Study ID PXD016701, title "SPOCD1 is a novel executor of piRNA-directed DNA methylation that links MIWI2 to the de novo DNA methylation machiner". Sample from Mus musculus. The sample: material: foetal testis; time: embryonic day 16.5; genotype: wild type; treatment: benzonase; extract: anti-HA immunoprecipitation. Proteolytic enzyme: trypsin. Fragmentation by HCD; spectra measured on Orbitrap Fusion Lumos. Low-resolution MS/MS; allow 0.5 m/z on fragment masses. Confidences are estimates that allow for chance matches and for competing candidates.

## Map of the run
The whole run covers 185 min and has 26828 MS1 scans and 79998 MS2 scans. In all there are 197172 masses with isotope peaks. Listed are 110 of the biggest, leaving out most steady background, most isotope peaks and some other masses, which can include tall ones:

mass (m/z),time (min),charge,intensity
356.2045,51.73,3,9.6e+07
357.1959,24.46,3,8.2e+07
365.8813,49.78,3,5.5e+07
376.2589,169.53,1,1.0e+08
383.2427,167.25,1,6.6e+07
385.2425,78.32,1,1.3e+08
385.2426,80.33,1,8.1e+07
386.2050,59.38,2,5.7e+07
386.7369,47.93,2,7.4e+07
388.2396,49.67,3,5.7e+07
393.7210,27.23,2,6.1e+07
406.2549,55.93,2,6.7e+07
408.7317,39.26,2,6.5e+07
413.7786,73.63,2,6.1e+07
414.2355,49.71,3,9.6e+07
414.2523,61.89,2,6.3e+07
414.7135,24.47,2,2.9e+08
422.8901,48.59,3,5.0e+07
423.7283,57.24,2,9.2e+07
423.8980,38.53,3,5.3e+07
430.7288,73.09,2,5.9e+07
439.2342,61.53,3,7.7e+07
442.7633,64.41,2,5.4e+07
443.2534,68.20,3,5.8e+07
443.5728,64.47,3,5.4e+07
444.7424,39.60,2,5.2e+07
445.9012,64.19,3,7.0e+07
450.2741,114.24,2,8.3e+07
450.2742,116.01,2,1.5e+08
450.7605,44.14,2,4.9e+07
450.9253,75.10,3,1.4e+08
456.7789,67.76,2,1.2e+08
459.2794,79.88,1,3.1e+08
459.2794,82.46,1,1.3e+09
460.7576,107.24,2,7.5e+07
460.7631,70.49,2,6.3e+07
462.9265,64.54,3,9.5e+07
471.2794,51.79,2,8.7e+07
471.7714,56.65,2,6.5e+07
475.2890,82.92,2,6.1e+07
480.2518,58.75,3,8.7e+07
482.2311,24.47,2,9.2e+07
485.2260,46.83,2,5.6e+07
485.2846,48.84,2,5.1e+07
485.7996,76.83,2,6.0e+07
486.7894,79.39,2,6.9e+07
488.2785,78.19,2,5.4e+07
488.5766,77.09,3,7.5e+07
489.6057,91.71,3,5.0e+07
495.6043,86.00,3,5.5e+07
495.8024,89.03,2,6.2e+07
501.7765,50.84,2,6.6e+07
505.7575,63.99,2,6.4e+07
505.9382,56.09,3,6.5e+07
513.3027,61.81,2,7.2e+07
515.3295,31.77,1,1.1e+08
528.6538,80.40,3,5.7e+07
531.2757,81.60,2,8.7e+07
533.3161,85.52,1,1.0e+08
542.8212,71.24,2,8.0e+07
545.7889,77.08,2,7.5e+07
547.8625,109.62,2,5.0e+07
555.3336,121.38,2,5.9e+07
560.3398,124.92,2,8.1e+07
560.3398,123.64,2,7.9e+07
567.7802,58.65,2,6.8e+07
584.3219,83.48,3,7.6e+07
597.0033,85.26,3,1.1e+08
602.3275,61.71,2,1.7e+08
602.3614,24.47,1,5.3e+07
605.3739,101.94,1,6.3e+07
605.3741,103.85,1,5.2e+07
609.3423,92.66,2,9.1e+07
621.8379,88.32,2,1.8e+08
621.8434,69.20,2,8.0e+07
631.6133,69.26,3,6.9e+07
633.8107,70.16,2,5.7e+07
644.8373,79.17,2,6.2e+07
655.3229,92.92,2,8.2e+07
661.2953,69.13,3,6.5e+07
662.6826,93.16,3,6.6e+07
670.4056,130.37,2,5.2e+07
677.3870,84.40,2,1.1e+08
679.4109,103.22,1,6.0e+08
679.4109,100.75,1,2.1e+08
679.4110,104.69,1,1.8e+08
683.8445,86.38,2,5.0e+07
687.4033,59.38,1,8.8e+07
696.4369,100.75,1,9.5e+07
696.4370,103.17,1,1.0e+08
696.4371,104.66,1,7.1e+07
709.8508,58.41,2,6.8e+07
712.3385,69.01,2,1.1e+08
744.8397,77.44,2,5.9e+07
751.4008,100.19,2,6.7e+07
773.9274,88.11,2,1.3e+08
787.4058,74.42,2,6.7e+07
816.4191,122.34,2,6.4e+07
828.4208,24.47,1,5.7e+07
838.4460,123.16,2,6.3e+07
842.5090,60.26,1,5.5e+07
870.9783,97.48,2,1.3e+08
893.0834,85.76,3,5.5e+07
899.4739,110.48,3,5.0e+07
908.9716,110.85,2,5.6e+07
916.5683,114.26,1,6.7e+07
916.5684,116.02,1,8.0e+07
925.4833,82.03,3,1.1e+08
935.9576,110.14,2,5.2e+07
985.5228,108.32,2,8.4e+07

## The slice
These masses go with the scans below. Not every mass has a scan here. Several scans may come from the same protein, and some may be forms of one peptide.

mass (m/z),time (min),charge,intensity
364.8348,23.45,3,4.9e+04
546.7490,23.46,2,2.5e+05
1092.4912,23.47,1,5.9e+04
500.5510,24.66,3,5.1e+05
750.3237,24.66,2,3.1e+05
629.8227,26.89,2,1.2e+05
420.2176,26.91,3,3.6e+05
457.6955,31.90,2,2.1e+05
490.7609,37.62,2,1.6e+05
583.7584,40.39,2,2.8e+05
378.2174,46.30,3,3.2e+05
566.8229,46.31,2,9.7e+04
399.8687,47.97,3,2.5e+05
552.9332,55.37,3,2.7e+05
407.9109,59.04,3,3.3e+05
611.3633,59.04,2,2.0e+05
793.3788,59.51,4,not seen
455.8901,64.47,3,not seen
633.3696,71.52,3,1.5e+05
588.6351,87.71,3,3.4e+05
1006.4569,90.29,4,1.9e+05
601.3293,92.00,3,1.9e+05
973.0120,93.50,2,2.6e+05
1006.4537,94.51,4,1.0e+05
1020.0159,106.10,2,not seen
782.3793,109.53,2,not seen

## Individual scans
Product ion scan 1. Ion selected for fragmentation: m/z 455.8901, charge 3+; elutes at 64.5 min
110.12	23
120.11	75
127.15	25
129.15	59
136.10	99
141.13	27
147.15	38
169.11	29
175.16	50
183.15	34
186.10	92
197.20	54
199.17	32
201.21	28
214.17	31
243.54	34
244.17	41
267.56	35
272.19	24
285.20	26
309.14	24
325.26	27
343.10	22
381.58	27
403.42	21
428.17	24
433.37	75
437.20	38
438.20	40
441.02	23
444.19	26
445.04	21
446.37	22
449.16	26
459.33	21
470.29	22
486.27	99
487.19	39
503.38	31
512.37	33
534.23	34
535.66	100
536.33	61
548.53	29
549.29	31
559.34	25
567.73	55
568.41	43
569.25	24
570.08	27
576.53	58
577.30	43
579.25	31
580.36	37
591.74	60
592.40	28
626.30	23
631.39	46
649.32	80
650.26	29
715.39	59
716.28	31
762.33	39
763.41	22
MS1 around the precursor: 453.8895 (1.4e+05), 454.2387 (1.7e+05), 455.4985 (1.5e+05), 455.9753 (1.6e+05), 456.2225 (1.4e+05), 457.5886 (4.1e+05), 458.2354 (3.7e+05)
Explained peaks:
147.15: y1
534.23: y4
649.32: y5
762.33: y6
381.58: y6 2+
512.37: y8 2+
626.30: y10 2+
214.17: b2
343.10: b3
129.15: y1-H2O
285.20: y2-H2O
186.10: a2
325.26: y5 2+ or b3-H2O
446.37: y7-H2O 2+ or y3-NH3
120.11: imm. F
650.26: y5 isotope
763.41: y6 isotope
Putative peptide: NVENFLDAC[Carbamidomethyl]RK
Confidence: firm
Protein: DISP complex protein LRCH3 (Lrch3, Q8BVU0)

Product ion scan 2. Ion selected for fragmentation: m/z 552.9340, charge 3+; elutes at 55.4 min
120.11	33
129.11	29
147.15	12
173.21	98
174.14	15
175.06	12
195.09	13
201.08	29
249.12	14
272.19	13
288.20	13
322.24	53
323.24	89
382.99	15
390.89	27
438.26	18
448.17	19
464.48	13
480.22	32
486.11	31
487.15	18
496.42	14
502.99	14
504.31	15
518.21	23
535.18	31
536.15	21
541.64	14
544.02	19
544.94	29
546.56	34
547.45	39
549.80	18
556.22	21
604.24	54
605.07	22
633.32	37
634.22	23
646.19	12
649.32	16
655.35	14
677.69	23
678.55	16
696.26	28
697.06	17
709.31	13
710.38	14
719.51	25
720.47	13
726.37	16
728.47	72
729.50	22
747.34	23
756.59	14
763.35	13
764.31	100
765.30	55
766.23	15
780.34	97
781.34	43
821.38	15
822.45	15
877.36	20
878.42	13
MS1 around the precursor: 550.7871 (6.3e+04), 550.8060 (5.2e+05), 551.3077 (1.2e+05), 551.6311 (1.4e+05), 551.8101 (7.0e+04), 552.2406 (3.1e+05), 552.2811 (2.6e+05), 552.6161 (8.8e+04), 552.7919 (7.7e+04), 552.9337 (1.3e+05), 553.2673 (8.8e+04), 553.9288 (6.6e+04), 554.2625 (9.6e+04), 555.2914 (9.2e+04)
Explained peaks:
147.15: y1
518.21: y4
633.32: y5
780.34: y6
390.89: y6 2+
448.17: b4
535.18: b5
649.32: b6
764.31: b7
877.36: b8
763.35: y6-NH3
120.11: imm. F
765.30: b7 isotope
781.34: y6 isotope
878.42: b8 isotope
Putative peptide: KGDFSNDIFDNKEK
Confidence: firm
Protein: Interferon-induced, double-stranded RNA-activated protein kinase (Eif2ak2, Q03963)

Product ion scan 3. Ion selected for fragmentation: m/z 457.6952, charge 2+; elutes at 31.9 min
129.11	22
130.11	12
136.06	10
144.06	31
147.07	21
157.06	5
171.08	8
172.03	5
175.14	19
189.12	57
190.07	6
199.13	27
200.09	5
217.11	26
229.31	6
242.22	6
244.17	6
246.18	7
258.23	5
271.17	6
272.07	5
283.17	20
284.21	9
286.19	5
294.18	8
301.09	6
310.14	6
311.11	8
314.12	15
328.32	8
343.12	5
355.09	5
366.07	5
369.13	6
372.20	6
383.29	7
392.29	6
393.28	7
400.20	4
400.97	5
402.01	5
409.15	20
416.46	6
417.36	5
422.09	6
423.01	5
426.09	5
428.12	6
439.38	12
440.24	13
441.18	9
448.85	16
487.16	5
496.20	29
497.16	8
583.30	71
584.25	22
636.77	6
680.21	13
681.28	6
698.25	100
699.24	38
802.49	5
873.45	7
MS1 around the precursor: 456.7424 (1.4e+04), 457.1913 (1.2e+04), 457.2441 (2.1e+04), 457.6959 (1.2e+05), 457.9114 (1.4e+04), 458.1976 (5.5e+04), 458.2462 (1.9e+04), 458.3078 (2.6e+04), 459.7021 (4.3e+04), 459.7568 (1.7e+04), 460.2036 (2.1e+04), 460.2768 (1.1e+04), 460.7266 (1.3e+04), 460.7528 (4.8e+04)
Explained peaks:
175.14: y1
246.18: y2
409.15: y3
496.20: y4
583.30: y5
698.25: y6
400.20: y7 2+
217.11: b2
157.06: y1-H2O
283.17: y5-H2O 2+
680.21: y6-H2O
199.13: b2-H2O
314.12: b3-H2O
189.12: a2
448.85: precursor-H2O 2+
136.06: imm. Y
497.16: y4 isotope
584.25: y5 isotope
699.24: y6 isotope
Putative peptide: DTDSSYAR
Confidence: firm
Protein: Ataxin-2 (Atxn2, O70305)

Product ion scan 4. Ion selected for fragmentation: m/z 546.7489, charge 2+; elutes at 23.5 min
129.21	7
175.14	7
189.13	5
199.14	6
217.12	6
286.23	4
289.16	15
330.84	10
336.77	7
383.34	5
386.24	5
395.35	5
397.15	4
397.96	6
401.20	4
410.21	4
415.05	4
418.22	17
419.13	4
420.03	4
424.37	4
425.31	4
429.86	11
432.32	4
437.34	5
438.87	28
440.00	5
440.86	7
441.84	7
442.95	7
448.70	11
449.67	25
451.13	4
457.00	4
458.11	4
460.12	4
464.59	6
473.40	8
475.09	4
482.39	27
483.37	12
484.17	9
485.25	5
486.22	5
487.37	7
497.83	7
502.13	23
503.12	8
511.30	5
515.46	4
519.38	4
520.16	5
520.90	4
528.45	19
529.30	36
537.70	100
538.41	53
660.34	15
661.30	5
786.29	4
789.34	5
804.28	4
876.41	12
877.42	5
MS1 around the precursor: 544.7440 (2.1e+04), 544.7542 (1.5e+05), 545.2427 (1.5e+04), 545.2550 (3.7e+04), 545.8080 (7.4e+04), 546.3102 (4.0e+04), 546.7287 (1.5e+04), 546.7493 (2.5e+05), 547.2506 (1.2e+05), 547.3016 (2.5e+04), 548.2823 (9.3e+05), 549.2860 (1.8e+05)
Explained peaks:
175.14: y1
289.16: y2
418.22: y3
660.34: y5
330.84: y5 2+
789.34: y6
876.41: y7
438.87: y7 2+
482.39: y8 2+
217.12: b2
804.28: b7
401.20: y3-NH3
429.86: y7-H2O 2+
199.14: b2-H2O
415.05: b4-H2O
786.29: b7-H2O
189.13: a2
529.30: y4-NH3 or b5-H2O
537.70: precursor-H2O 2+
419.13: y3 isotope
661.30: y5 isotope
877.42: y7 isotope
Putative peptide: ESSENKENR
Confidence: firm
Protein: Ubiquitin-associated protein 2 (Ubap2, Q91VX2)

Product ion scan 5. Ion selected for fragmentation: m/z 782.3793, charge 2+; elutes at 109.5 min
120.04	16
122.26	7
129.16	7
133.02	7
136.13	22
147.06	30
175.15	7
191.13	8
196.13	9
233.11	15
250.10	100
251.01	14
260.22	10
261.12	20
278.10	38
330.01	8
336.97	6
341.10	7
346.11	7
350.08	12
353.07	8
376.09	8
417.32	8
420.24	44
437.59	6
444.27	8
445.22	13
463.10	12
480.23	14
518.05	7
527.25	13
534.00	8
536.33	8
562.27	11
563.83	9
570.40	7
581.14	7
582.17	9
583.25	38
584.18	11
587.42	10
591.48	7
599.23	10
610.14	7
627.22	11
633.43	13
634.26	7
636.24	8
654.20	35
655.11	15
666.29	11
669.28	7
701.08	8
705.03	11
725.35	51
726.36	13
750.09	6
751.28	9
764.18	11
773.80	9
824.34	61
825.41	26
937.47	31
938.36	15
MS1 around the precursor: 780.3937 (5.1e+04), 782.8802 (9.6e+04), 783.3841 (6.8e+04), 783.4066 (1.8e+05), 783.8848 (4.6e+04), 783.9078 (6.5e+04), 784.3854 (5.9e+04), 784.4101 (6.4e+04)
Explained peaks:
147.06: y1
260.22: y2
420.24: y3
583.25: y4
654.20: y5
725.35: y6
824.34: y7
937.47: y8
278.10: b2
480.23: b4
627.22: b5
129.16: y1-H2O
636.24: y5-H2O
261.12: b2-NH3
463.10: b4-NH3
610.14: b5-NH3
250.10: a2
599.23: a5
120.04: imm. F
136.13: imm. Y
584.18: y4 isotope
655.11: y5 isotope
726.36: y6 isotope
825.41: y7 isotope
938.36: y8 isotope
Putative peptide: NYSDFIVAAYC[Carbamidomethyl]LK
Confidence: firm
Protein: NACHT, LRR and PYD domains-containing protein 4F (Nlrp4f, Q66X05)

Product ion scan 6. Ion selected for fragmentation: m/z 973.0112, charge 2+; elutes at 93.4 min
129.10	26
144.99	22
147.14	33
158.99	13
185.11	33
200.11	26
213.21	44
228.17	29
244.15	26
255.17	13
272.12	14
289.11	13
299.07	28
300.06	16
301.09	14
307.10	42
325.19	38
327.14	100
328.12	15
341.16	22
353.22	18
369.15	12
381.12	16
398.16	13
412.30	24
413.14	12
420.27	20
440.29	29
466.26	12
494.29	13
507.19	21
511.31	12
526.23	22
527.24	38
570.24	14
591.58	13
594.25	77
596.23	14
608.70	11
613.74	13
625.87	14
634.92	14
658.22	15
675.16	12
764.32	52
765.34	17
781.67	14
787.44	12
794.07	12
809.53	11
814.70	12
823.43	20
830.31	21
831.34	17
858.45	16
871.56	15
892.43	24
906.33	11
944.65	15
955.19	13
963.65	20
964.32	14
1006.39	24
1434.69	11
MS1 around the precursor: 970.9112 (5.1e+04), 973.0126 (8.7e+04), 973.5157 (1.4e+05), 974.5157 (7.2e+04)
Explained peaks:
147.14: y1
307.10: y2
420.27: y3
507.19: y4
594.25: y5
764.32: y7
892.43: y8
1006.39: y9
1434.69: y13
213.21: b2
327.14: b3
440.29: b4
511.31: b5
129.10: y1-H2O
289.11: y2-H2O
494.29: b5-NH3
185.11: a2
412.30: a4
570.24: a6
765.34: y7 isotope
Putative peptide: VLNLASNNLNQGISSLC[Carbamidomethyl]K
Confidence: firm
Protein: NACHT, LRR and PYD domains-containing protein 4F (Nlrp4f, Q66X05)

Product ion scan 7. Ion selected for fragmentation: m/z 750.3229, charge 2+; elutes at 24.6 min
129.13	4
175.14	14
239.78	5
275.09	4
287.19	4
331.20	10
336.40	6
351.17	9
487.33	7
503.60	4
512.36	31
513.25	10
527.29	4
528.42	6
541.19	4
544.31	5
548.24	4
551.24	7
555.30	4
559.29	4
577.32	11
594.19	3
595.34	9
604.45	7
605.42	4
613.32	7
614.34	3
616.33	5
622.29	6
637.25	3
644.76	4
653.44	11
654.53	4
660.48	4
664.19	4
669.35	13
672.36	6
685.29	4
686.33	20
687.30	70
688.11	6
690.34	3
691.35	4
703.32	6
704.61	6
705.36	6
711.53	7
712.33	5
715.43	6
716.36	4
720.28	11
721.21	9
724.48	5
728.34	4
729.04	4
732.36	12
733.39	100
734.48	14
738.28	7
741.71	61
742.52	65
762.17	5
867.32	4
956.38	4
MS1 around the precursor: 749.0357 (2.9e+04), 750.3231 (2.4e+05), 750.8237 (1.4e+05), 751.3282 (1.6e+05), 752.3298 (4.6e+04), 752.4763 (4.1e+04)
Explained peaks:
175.14: y1
487.33: y4
544.31: y5
738.28: y7
867.32: y8
512.36: y9 2+
275.09: b2
762.17: b6
956.38: b8
527.29: y5-NH3
720.28: y7-H2O
616.33: b5-NH3
741.71: precursor-H2O 2+
Putative peptide: NC[Carbamidomethyl]SDREGHGPNTR
Confidence: firm
Protein: Ataxin-2 (Atxn2, O70305)

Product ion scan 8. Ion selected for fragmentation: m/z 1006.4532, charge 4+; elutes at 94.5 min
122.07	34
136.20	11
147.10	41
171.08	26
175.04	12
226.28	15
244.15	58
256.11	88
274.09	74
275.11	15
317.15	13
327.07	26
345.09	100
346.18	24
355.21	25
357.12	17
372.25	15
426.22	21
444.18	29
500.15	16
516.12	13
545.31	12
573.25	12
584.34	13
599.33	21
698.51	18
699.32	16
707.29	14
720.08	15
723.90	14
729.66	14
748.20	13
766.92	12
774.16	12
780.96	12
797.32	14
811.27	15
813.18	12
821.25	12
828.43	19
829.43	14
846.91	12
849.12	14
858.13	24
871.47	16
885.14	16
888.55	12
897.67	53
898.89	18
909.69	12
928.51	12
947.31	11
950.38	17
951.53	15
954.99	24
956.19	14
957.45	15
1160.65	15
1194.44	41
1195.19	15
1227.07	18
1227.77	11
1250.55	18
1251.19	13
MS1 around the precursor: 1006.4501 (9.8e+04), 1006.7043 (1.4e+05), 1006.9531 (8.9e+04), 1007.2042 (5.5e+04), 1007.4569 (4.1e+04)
Explained peaks:
147.10: y1
244.15: y2
372.25: y3
500.15: y4
599.33: y5
828.43: y7
957.45: y8
897.67: y15 2+
954.99: y16 2+
175.04: b2
274.09: b3
345.09: b4
444.18: b5
545.31: b6
256.11: b3-H2O
327.07: b4-H2O
426.22: b5-H2O
317.15: a4
Putative peptide: SSVAVTN[Deamidated]GGVEHDLDQIDYIDSC[Carbamidomethyl]TTEEEENDVKQPK
Confidence: fair
Other possibilities: SSVAVTNGGVEHDLDQ[Deamidated]IDYIDSC[Carbamidomethyl]TTEEEENDVKQPK [speculative]; SSVAVTNGGVEHDLDQIDYIDSC[Carbamidomethyl]TTEEEEN[Deamidated]DVKQPK [speculative]
Protein: DISP complex protein LRCH3 (Lrch3, Q8BVU0)

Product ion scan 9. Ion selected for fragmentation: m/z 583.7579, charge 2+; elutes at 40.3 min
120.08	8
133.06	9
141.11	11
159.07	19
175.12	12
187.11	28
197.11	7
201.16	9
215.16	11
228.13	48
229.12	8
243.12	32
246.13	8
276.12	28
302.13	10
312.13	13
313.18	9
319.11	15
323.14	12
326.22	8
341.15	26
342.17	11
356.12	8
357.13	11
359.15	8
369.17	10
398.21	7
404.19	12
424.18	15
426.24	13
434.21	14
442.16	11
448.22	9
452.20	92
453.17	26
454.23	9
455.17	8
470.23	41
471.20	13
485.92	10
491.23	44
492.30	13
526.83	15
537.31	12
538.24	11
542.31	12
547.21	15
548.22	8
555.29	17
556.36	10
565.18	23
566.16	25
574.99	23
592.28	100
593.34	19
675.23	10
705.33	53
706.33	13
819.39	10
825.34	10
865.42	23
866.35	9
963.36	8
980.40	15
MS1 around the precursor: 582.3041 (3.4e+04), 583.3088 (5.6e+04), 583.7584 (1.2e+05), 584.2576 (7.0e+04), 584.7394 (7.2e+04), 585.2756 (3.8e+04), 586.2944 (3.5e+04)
Explained peaks:
175.12: y1
276.12: y2
404.19: y3
491.23: y4
592.28: y5
705.33: y6
865.42: y7
980.40: y8
555.29: y9 2+
187.11: b2
302.13: b3
963.36: y8-NH3
159.07: a2
574.99: precursor-H2O 2+
492.30: y4 isotope
593.34: y5 isotope
706.33: y6 isotope
866.35: y7 isotope
Putative peptide: GEDC[Carbamidomethyl]LTSQTR
Confidence: firm
Protein: DnaJ homolog subfamily C member 10 (Dnajc10, Q9DC23)

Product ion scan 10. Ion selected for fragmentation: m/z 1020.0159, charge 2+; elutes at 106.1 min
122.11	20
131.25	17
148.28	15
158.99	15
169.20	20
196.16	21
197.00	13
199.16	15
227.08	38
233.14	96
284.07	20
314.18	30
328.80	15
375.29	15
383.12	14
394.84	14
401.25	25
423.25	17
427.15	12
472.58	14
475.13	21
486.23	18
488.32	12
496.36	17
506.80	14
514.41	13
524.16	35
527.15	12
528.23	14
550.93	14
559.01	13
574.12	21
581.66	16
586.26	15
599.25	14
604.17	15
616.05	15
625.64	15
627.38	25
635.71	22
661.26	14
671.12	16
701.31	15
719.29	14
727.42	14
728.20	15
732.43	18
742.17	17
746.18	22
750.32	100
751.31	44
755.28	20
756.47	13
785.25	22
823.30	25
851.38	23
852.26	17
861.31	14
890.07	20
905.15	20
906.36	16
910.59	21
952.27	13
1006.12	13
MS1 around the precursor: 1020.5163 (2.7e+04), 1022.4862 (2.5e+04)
Explained peaks:
423.25: y3
524.16: y4
750.32: y6
851.38: y7
952.27: y8
890.07: y16 2+
574.12: b5
661.26: b6
233.14: a2
751.31: y6 isotope
Putative peptide: M[Oxidation]LPESSLLLSTTPETFEK
Confidence: good
Protein: NACHT, LRR and PYD domains-containing protein 4F (Nlrp4f, Q66X05)

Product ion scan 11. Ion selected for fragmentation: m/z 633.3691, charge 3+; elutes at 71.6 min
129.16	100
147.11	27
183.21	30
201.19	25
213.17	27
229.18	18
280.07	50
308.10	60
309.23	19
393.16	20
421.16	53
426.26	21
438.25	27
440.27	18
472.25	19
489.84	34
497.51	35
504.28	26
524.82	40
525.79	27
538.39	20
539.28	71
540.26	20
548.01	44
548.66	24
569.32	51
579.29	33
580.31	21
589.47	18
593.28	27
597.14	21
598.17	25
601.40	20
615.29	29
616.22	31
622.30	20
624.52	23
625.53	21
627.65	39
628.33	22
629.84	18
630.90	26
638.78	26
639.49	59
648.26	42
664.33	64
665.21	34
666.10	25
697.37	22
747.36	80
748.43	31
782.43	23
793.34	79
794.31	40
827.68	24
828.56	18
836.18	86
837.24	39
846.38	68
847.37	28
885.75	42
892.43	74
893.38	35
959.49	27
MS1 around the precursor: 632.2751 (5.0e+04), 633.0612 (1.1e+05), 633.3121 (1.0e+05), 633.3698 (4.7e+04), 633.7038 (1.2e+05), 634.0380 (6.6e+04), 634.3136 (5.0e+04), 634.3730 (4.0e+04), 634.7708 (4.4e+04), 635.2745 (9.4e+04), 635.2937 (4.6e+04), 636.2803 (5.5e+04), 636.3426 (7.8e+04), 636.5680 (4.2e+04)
Explained peaks:
593.28: y5
664.33: y6
793.34: y7
892.43: y8
601.40: y11 2+
836.18: y15 2+
885.75: y16 2+
569.32: b5
697.37: b6
504.28: b9 2+
627.65: precursor-H2O 3+
665.21: y6 isotope
794.31: y7 isotope
893.38: y8 isotope
Putative peptide: KVEVIKPLVVEAETTSR
Confidence: firm
Protein: 3-hydroxy-3-methylglutaryl-coenzyme A reductase (Hmgcr, Q01237)

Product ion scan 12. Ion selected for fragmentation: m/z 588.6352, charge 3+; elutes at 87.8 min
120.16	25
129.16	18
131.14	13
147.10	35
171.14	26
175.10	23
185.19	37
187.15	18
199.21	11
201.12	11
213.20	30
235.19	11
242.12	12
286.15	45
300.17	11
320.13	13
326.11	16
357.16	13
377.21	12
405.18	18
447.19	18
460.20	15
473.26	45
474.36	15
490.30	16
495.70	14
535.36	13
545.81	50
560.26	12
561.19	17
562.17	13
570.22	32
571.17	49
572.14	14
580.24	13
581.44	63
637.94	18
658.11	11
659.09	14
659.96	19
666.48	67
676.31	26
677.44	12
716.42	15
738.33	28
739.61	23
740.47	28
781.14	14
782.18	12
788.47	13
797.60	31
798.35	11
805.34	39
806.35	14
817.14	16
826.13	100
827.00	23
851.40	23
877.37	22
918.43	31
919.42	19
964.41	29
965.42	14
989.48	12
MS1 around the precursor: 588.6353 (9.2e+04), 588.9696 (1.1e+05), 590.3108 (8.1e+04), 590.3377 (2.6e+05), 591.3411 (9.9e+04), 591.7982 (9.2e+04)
Explained peaks:
175.10: y1
447.19: y4
676.31: y6
805.34: y7
918.43: y8
460.20: y8 2+
989.48: y9
495.70: y9 2+
545.81: y10 2+
581.44: y11 2+
637.94: y12 2+
666.48: y13 2+
797.60: y15 2+
826.13: y16 2+
171.14: b2
286.15: b3
490.30: b5
405.18: a4
120.16: imm. F
677.44: y6 isotope
806.35: y7 isotope
919.42: y8 isotope
Putative peptide: IGDFGLATALENDGKSR
Confidence: firm
Protein: Interferon-induced, double-stranded RNA-activated protein kinase (Eif2ak2, Q03963)

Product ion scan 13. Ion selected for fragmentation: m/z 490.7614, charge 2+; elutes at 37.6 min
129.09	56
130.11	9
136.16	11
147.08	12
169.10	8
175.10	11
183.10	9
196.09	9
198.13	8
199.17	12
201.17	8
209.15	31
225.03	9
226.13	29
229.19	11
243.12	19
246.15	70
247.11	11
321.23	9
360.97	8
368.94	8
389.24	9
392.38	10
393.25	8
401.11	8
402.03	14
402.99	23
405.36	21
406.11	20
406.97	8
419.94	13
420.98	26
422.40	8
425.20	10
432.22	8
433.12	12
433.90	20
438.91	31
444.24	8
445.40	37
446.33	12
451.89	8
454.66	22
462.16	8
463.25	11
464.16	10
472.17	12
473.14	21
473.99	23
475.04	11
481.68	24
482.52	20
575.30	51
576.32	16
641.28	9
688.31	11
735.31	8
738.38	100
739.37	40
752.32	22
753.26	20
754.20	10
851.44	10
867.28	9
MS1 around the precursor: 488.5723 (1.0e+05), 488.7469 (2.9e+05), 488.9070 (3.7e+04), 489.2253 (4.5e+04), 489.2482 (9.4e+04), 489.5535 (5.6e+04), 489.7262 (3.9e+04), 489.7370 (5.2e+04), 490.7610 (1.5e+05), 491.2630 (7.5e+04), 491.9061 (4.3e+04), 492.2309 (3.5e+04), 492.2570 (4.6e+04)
Explained peaks:
175.10: y1
246.15: y2
575.30: y5
738.38: y6
433.90: y7 2+
243.12: b2
735.31: b6
225.03: b2-H2O
226.13: b2-NH3
389.24: b3-NH3
481.68: precursor-H2O 2+
136.16: imm. Y
576.32: y5 isotope
739.37: y6 isotope
Putative peptide: NKYTLDAR
Confidence: firm
Protein: Interferon-induced, double-stranded RNA-activated protein kinase (Eif2ak2, Q03963)

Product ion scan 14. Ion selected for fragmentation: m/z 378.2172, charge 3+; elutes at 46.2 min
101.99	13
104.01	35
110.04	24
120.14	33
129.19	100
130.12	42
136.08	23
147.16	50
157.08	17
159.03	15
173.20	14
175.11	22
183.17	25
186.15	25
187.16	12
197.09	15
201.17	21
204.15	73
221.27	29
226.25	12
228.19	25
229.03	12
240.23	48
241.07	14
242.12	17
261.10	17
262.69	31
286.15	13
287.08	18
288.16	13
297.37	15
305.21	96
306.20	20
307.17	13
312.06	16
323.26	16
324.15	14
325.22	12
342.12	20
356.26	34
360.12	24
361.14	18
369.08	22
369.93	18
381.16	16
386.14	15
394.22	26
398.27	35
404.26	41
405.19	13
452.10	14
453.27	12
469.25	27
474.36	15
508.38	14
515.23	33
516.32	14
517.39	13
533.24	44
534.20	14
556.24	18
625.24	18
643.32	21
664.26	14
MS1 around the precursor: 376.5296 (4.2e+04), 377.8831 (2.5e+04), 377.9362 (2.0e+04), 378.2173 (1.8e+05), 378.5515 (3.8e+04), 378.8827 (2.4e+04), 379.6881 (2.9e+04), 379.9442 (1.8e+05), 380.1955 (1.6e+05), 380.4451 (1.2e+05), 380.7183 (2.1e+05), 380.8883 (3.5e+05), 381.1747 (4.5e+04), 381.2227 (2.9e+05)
Explained peaks:
147.16: y1
204.15: y2
305.21: y3
404.26: y4
533.24: y5
664.26: y6
228.19: b2
356.26: b3
469.25: b4
129.19: y1-H2O
186.15: y2-H2O
104.01: imm. M
405.19: y4 isotope
534.20: y5 isotope
Putative peptide: VKQLMEVTGK
Confidence: firm
Protein: Ubiquitin-associated protein 2 (Ubap2, Q91VX2)

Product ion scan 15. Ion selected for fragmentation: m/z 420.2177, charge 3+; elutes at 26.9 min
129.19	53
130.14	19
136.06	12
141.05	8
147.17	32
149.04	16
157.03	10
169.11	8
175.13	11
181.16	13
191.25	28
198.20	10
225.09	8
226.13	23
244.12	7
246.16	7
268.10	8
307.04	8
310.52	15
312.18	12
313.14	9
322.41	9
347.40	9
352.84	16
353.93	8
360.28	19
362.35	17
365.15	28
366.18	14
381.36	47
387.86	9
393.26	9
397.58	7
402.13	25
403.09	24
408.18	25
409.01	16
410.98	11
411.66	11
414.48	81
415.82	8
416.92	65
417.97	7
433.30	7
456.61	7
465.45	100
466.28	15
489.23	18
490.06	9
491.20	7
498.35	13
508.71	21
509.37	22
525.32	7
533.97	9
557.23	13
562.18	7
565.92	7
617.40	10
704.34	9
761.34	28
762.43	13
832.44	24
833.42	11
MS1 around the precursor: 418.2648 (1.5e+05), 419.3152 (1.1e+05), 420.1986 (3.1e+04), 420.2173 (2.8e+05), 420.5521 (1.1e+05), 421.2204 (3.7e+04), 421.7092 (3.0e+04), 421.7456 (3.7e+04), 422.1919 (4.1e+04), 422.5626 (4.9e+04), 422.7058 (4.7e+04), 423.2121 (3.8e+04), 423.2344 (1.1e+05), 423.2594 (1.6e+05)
Explained peaks:
147.17: y1
246.16: y2
360.28: y3
489.23: y4
617.40: y5
704.34: y6
352.84: y6 2+
761.34: y7
381.36: y7 2+
832.44: y8
416.92: y8 2+
465.45: y9 2+
508.71: y10 2+
565.92: y11 2+
129.19: y1-H2O
225.09: b2-H2O
226.13: b2-NH3
312.18: b3-H2O
498.35: b5 or b10-H2O 2+
414.48: precursor-H2O 3+
762.43: y7 isotope
833.42: y8 isotope
Putative peptide: QNSPAGSKENVK
Confidence: firm
Protein: Ataxin-2 (Atxn2, O70305)

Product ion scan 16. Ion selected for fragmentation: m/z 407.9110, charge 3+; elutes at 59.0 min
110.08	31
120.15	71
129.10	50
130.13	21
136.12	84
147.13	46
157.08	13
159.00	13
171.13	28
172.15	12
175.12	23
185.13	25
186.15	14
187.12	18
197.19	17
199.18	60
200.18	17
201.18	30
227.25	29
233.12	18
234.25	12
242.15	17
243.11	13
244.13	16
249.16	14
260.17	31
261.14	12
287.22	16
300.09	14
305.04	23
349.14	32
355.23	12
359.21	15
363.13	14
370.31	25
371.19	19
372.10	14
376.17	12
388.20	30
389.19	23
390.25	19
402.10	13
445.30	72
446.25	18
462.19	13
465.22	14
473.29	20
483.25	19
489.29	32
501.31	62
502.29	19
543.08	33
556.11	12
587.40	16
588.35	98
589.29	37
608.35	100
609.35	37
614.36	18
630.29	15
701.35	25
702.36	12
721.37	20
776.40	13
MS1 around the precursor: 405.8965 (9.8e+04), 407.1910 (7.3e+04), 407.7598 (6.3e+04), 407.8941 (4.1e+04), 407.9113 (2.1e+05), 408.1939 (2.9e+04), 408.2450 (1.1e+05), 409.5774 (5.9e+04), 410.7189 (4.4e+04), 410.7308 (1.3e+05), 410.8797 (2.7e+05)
Explained peaks:
147.13: y1
260.17: y2
445.30: y4
608.35: y5
721.37: y6
287.22: b3
501.31: b5
614.36: b6
129.10: y1-H2O
483.25: b5-H2O
242.15: y2-H2O or b5-H2O 2+
388.20: b4 or y3
402.10: precursor-H2O 3+
136.12: imm. Y
446.25: y4 isotope
502.29: b5 isotope
609.35: y5 isotope
Putative peptide: KASTLLYGQLK
Confidence: firm
Protein: DnaJ homolog subfamily C member 10 (Dnajc10, Q9DC23)

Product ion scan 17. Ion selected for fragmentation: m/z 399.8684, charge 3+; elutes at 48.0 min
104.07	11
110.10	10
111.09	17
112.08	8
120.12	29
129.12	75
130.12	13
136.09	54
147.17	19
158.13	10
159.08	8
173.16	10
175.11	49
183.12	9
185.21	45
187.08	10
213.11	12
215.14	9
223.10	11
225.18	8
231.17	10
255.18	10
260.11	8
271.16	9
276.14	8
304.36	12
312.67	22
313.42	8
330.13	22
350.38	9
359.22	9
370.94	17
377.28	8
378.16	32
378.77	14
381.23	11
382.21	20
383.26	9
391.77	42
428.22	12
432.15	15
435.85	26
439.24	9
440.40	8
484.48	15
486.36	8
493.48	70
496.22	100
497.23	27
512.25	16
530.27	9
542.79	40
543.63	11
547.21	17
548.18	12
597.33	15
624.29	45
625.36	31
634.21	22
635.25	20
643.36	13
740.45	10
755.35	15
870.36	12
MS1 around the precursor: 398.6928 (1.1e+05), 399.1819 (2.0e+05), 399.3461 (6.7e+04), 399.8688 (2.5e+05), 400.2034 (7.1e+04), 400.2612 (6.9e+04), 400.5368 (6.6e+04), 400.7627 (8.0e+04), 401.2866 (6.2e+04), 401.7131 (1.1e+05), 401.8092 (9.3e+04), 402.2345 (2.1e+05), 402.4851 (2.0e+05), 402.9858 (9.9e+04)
Explained peaks:
175.11: y1
276.14: y2
439.24: y3
496.22: y4
624.29: y5
312.67: y5 2+
755.35: y6
378.16: y6 2+
870.36: y7
435.85: y7 2+
493.48: y8 2+
542.79: y9 2+
213.11: b2
512.25: b9 2+
185.21: a2
104.07: imm. M
136.09: imm. Y
497.23: y4 isotope
Putative peptide: IVDDMKGYTR
Confidence: firm
Protein: Polynucleotide 5'-hydroxyl-kinase NOL9 (Nol9, Q3TZX8)

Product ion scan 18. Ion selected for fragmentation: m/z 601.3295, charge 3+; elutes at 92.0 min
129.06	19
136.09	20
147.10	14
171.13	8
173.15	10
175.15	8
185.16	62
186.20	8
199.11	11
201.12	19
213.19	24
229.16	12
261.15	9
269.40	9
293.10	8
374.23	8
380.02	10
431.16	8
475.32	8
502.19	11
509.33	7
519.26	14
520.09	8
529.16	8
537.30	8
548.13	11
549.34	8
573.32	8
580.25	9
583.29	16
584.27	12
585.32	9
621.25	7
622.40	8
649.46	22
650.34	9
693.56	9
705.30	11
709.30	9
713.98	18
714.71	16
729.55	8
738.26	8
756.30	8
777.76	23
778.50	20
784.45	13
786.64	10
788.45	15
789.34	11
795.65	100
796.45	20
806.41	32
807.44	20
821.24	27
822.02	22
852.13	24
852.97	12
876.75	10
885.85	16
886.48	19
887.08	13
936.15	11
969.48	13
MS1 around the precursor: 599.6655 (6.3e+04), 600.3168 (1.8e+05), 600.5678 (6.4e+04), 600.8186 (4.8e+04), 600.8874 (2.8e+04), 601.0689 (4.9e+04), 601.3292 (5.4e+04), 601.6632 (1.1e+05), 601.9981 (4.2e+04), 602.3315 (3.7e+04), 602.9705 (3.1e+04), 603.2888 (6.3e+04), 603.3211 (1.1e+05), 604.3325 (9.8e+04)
Explained peaks:
147.10: y1
261.15: y2
374.23: y3
475.32: y4
622.40: y5
709.30: y6
806.41: y7
969.48: y8
649.46: y11 2+
713.98: y12 2+
795.65: y13 2+
852.13: y14 2+
213.19: b2
705.30: b6
129.06: y1-H2O
185.16: a2
136.09: imm. Y
807.44: y7 isotope
Putative peptide: VLYESLKYPSFTLNK
Confidence: firm
Protein: NACHT, LRR and PYD domains-containing protein 4F (Nlrp4f, Q66X05)

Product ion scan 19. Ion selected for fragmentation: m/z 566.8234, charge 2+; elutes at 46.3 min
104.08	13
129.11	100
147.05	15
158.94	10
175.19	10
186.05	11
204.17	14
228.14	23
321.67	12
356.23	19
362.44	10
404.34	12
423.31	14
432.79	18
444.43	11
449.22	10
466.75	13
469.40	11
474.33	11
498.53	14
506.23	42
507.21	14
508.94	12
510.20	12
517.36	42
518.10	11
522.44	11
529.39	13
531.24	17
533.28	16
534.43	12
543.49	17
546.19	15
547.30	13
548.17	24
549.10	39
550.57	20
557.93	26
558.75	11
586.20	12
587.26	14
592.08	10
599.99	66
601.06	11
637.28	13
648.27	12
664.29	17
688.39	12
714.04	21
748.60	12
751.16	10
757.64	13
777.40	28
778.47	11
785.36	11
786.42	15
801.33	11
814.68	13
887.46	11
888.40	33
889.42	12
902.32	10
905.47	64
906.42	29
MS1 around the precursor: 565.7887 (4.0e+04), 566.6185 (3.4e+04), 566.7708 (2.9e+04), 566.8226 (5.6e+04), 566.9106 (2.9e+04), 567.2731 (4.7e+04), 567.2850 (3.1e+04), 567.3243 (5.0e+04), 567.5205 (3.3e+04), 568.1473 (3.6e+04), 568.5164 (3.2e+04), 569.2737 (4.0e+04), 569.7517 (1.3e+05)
The same neutral mass as scan 14, in a different charge state and at about the same time. Recurring here: scan 14's b2, b3, b4, y1, y2, y4, y5 and y6.
Explained peaks:
147.05: y1
204.17: y2
404.34: y4
533.28: y5
664.29: y6
777.40: y7
905.47: y8
517.36: y9 2+
228.14: b2
356.23: b3
469.40: b4
129.11: y1-H2O
887.46: y8-H2O
888.40: y8-NH3
557.93: precursor-H2O 2+
104.08: imm. M
778.47: y7 isotope
889.42: y8-NH3 isotope
906.42: y8 isotope
Putative peptide: VKQLMEVTGK
Confidence: firm
Protein: Ubiquitin-associated protein 2 (Ubap2, Q91VX2)

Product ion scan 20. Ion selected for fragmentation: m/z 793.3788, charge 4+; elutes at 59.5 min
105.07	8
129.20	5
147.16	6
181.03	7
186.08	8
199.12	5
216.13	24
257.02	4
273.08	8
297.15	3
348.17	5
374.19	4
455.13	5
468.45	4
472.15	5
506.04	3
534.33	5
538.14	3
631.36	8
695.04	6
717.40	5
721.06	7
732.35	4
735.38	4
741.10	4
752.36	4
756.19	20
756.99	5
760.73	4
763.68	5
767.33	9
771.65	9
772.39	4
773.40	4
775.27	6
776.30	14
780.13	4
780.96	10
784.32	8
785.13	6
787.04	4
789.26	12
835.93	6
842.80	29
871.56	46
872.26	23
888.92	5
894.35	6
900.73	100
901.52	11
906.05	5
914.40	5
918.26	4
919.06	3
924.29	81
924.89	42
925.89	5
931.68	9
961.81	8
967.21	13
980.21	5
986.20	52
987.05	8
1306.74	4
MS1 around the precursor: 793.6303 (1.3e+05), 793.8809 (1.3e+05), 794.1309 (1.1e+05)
Explained peaks:
147.16: y1
374.19: y4
534.33: y5
835.93: y15 2+
756.19: y21 3+
842.80: y23 3+
1306.74: y24 2+
871.56: y24 3+
900.73: y25 3+
924.29: y26 3+
967.21: y27 3+
986.20: y28 3+
216.13: b2
273.08: b3
472.15: b5
129.20: y1-H2O
872.26: y8-NH3
199.12: b2-NH3
455.13: b5-NH3
Putative peptide: SQGQASSC[Carbamidomethyl]VALASPRPPSQTRDEEPC[Carbamidomethyl]AGVK
Confidence: firm
Protein: PWWP domain-containing DNA repair factor 3A (Pwwp3a, Q6DID5)

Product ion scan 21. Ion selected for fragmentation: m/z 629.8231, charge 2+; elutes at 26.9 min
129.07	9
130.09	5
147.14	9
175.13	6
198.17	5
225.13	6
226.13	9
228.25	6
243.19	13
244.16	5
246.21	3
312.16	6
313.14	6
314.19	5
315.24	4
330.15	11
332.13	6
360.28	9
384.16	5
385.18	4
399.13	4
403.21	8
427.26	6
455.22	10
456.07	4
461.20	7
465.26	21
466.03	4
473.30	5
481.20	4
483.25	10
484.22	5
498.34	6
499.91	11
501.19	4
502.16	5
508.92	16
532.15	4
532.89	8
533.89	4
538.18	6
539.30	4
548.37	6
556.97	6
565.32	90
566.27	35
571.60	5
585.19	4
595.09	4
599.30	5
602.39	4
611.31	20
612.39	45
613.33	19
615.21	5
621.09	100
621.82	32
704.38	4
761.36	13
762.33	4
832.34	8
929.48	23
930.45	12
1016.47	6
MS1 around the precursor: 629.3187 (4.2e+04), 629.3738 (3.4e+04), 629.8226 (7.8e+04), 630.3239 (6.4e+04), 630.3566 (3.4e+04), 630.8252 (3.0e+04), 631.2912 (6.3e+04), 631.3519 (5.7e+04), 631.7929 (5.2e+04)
Same neutral mass as scan 15, in a different charge state and at about the same time. Recurring here: that scan's y1, y2, y3, y6, y7, y9 2+ and y10 2+.
Explained peaks:
147.14: y1
246.21: y2
360.28: y3
704.38: y6
761.36: y7
929.48: y9
465.26: y9 2+
1016.47: y10
508.92: y10 2+
243.19: b2
330.15: b3
427.26: b4
498.34: b5
129.07: y1-H2O
228.25: y2-H2O
599.30: y5-H2O
499.91: y10-H2O 2+
225.13: b2-H2O
226.13: b2-NH3
312.16: b3-H2O
481.20: b5-NH3
538.18: b6-NH3
399.13: a4
621.09: precursor-H2O 2+
762.33: y7 isotope
930.45: y9 isotope
Putative peptide: QNSPAGSKENVK
Confidence: firm
Protein: Ataxin-2 (Atxn2, O70305)

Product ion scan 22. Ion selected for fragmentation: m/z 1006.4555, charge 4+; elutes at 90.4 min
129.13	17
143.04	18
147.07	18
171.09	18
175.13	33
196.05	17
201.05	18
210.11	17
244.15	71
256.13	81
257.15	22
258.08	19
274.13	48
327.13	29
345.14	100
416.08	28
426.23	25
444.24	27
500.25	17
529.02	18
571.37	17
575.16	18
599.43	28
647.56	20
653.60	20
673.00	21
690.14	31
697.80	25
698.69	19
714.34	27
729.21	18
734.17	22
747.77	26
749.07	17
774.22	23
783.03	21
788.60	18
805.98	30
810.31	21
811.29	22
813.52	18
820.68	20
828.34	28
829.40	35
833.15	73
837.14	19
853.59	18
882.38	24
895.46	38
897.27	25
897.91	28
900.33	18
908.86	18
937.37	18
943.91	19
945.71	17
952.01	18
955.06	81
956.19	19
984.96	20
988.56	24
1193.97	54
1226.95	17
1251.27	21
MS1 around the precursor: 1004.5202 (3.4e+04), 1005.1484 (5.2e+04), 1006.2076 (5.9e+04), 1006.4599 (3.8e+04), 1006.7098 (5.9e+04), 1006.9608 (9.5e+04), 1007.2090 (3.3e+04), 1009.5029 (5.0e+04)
Explained peaks:
147.07: y1
244.15: y2
500.25: y4
599.43: y5
714.34: y6
828.34: y7
673.00: y11 2+
955.06: y16 2+
729.21: y18 3+
1193.97: y31 3+
175.13: b2
274.13: b3
345.14: b4
444.24: b5
805.98: b16 2+
129.13: y1-H2O
256.13: b3-H2O
327.13: b4-H2O
426.23: b5-H2O
774.22: b9 or y13 2+
Putative peptide: SSVAVTN[Deamidated]GGVEHDLDQIDYIDSC[Carbamidomethyl]TTEEEENDVKQPK
Confidence: fair
Other possibilities: SSVAVTNGGVEHDLDQIDYIDSC[Carbamidomethyl]TTEEEENDVKQPK picked at isotope +1 [speculative]
Protein: DISP complex protein LRCH3 (Lrch3, Q8BVU0), if the peptide is right

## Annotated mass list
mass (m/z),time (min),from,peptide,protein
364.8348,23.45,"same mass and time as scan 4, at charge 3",ESSENKENR,Ubap2
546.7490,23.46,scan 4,ESSENKENR,Ubap2
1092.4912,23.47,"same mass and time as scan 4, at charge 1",ESSENKENR,Ubap2
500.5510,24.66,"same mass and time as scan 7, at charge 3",NC[Carbamidomethyl]SDREGHGPNTR,Atxn2
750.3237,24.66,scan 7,NC[Carbamidomethyl]SDREGHGPNTR,Atxn2
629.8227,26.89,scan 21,QNSPAGSKENVK,Atxn2
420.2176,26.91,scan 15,QNSPAGSKENVK,Atxn2
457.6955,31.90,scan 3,DTDSSYAR,Atxn2
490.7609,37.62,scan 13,NKYTLDAR,Eif2ak2
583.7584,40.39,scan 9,GEDC[Carbamidomethyl]LTSQTR,Dnajc10
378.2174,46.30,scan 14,VKQLMEVTGK,Ubap2
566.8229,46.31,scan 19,VKQLMEVTGK,Ubap2
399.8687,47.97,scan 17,IVDDMKGYTR,Nol9
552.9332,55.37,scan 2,KGDFSNDIFDNKEK,Eif2ak2
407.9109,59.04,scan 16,KASTLLYGQLK,Dnajc10
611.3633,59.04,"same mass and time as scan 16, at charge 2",KASTLLYGQLK,Dnajc10
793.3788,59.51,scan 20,SQGQASSC[Carbamidomethyl]VALASPRPPSQTRDEEPC[Carbamidomethyl]AGVK,Pwwp3a
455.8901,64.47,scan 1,NVENFLDAC[Carbamidomethyl]RK,Lrch3
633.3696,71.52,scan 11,KVEVIKPLVVEAETTSR,Hmgcr
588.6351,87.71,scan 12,IGDFGLATALENDGKSR,Eif2ak2
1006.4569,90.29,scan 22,SSVAVTN[Deamidated]GGVEHDLDQIDYIDSC[Carbamidomethyl]TTEEEENDVKQPK (uncertain),"Lrch3, if the peptide is right"
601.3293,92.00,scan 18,VLYESLKYPSFTLNK,Nlrp4f
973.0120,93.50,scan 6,VLNLASNNLNQGISSLC[Carbamidomethyl]K,Nlrp4f
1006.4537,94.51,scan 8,SSVAVTN[Deamidated]GGVEHDLDQIDYIDSC[Carbamidomethyl]TTEEEENDVKQPK (site uncertain),Lrch3
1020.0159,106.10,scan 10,M[Oxidation]LPESSLLLSTTPETFEK,Nlrp4f
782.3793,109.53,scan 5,NYSDFIVAAYC[Carbamidomethyl]LK,Nlrp4f

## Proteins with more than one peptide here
- Scans 1 and 8: 2 peptides of DISP complex protein LRCH3 (Lrch3, Q8BVU0). These scans cover residues 359-394 and 714-724 of its 778 residues. Scan 22 may belong here too.
- Scans 2, 12 and 13: 3 peptides of Interferon-induced, double-stranded RNA-activated protein kinase (Eif2ak2, Q03963). These scans cover residues 230-237, 392-408 and 463-476 of its 515 residues.
- Scans 3, 7, 15 and 21: 3 peptides of Ataxin-2 (Atxn2, O70305). These scans cover residues 312-319, 446-458 and 725-736 of its 1285 residues.
- Scans 4, 14 and 19: 2 peptides of Ubiquitin-associated protein 2 (Ubap2, Q91VX2). These scans cover residues 57-66 and 112-120 of its 1132 residues.
- Scans 5, 6, 10 and 18: 4 peptides of NACHT, LRR and PYD domains-containing protein 4F (Nlrp4f, Q66X05). These scans cover residues 267-284, 579-591, 652-666 and 748-765 of its 959 residues.
- Scans 9 and 16: 2 peptides of DnaJ homolog subfamily C member 10 (Dnajc10, Q9DC23). These scans cover residues 267-276 and 492-502 of its 793 residues.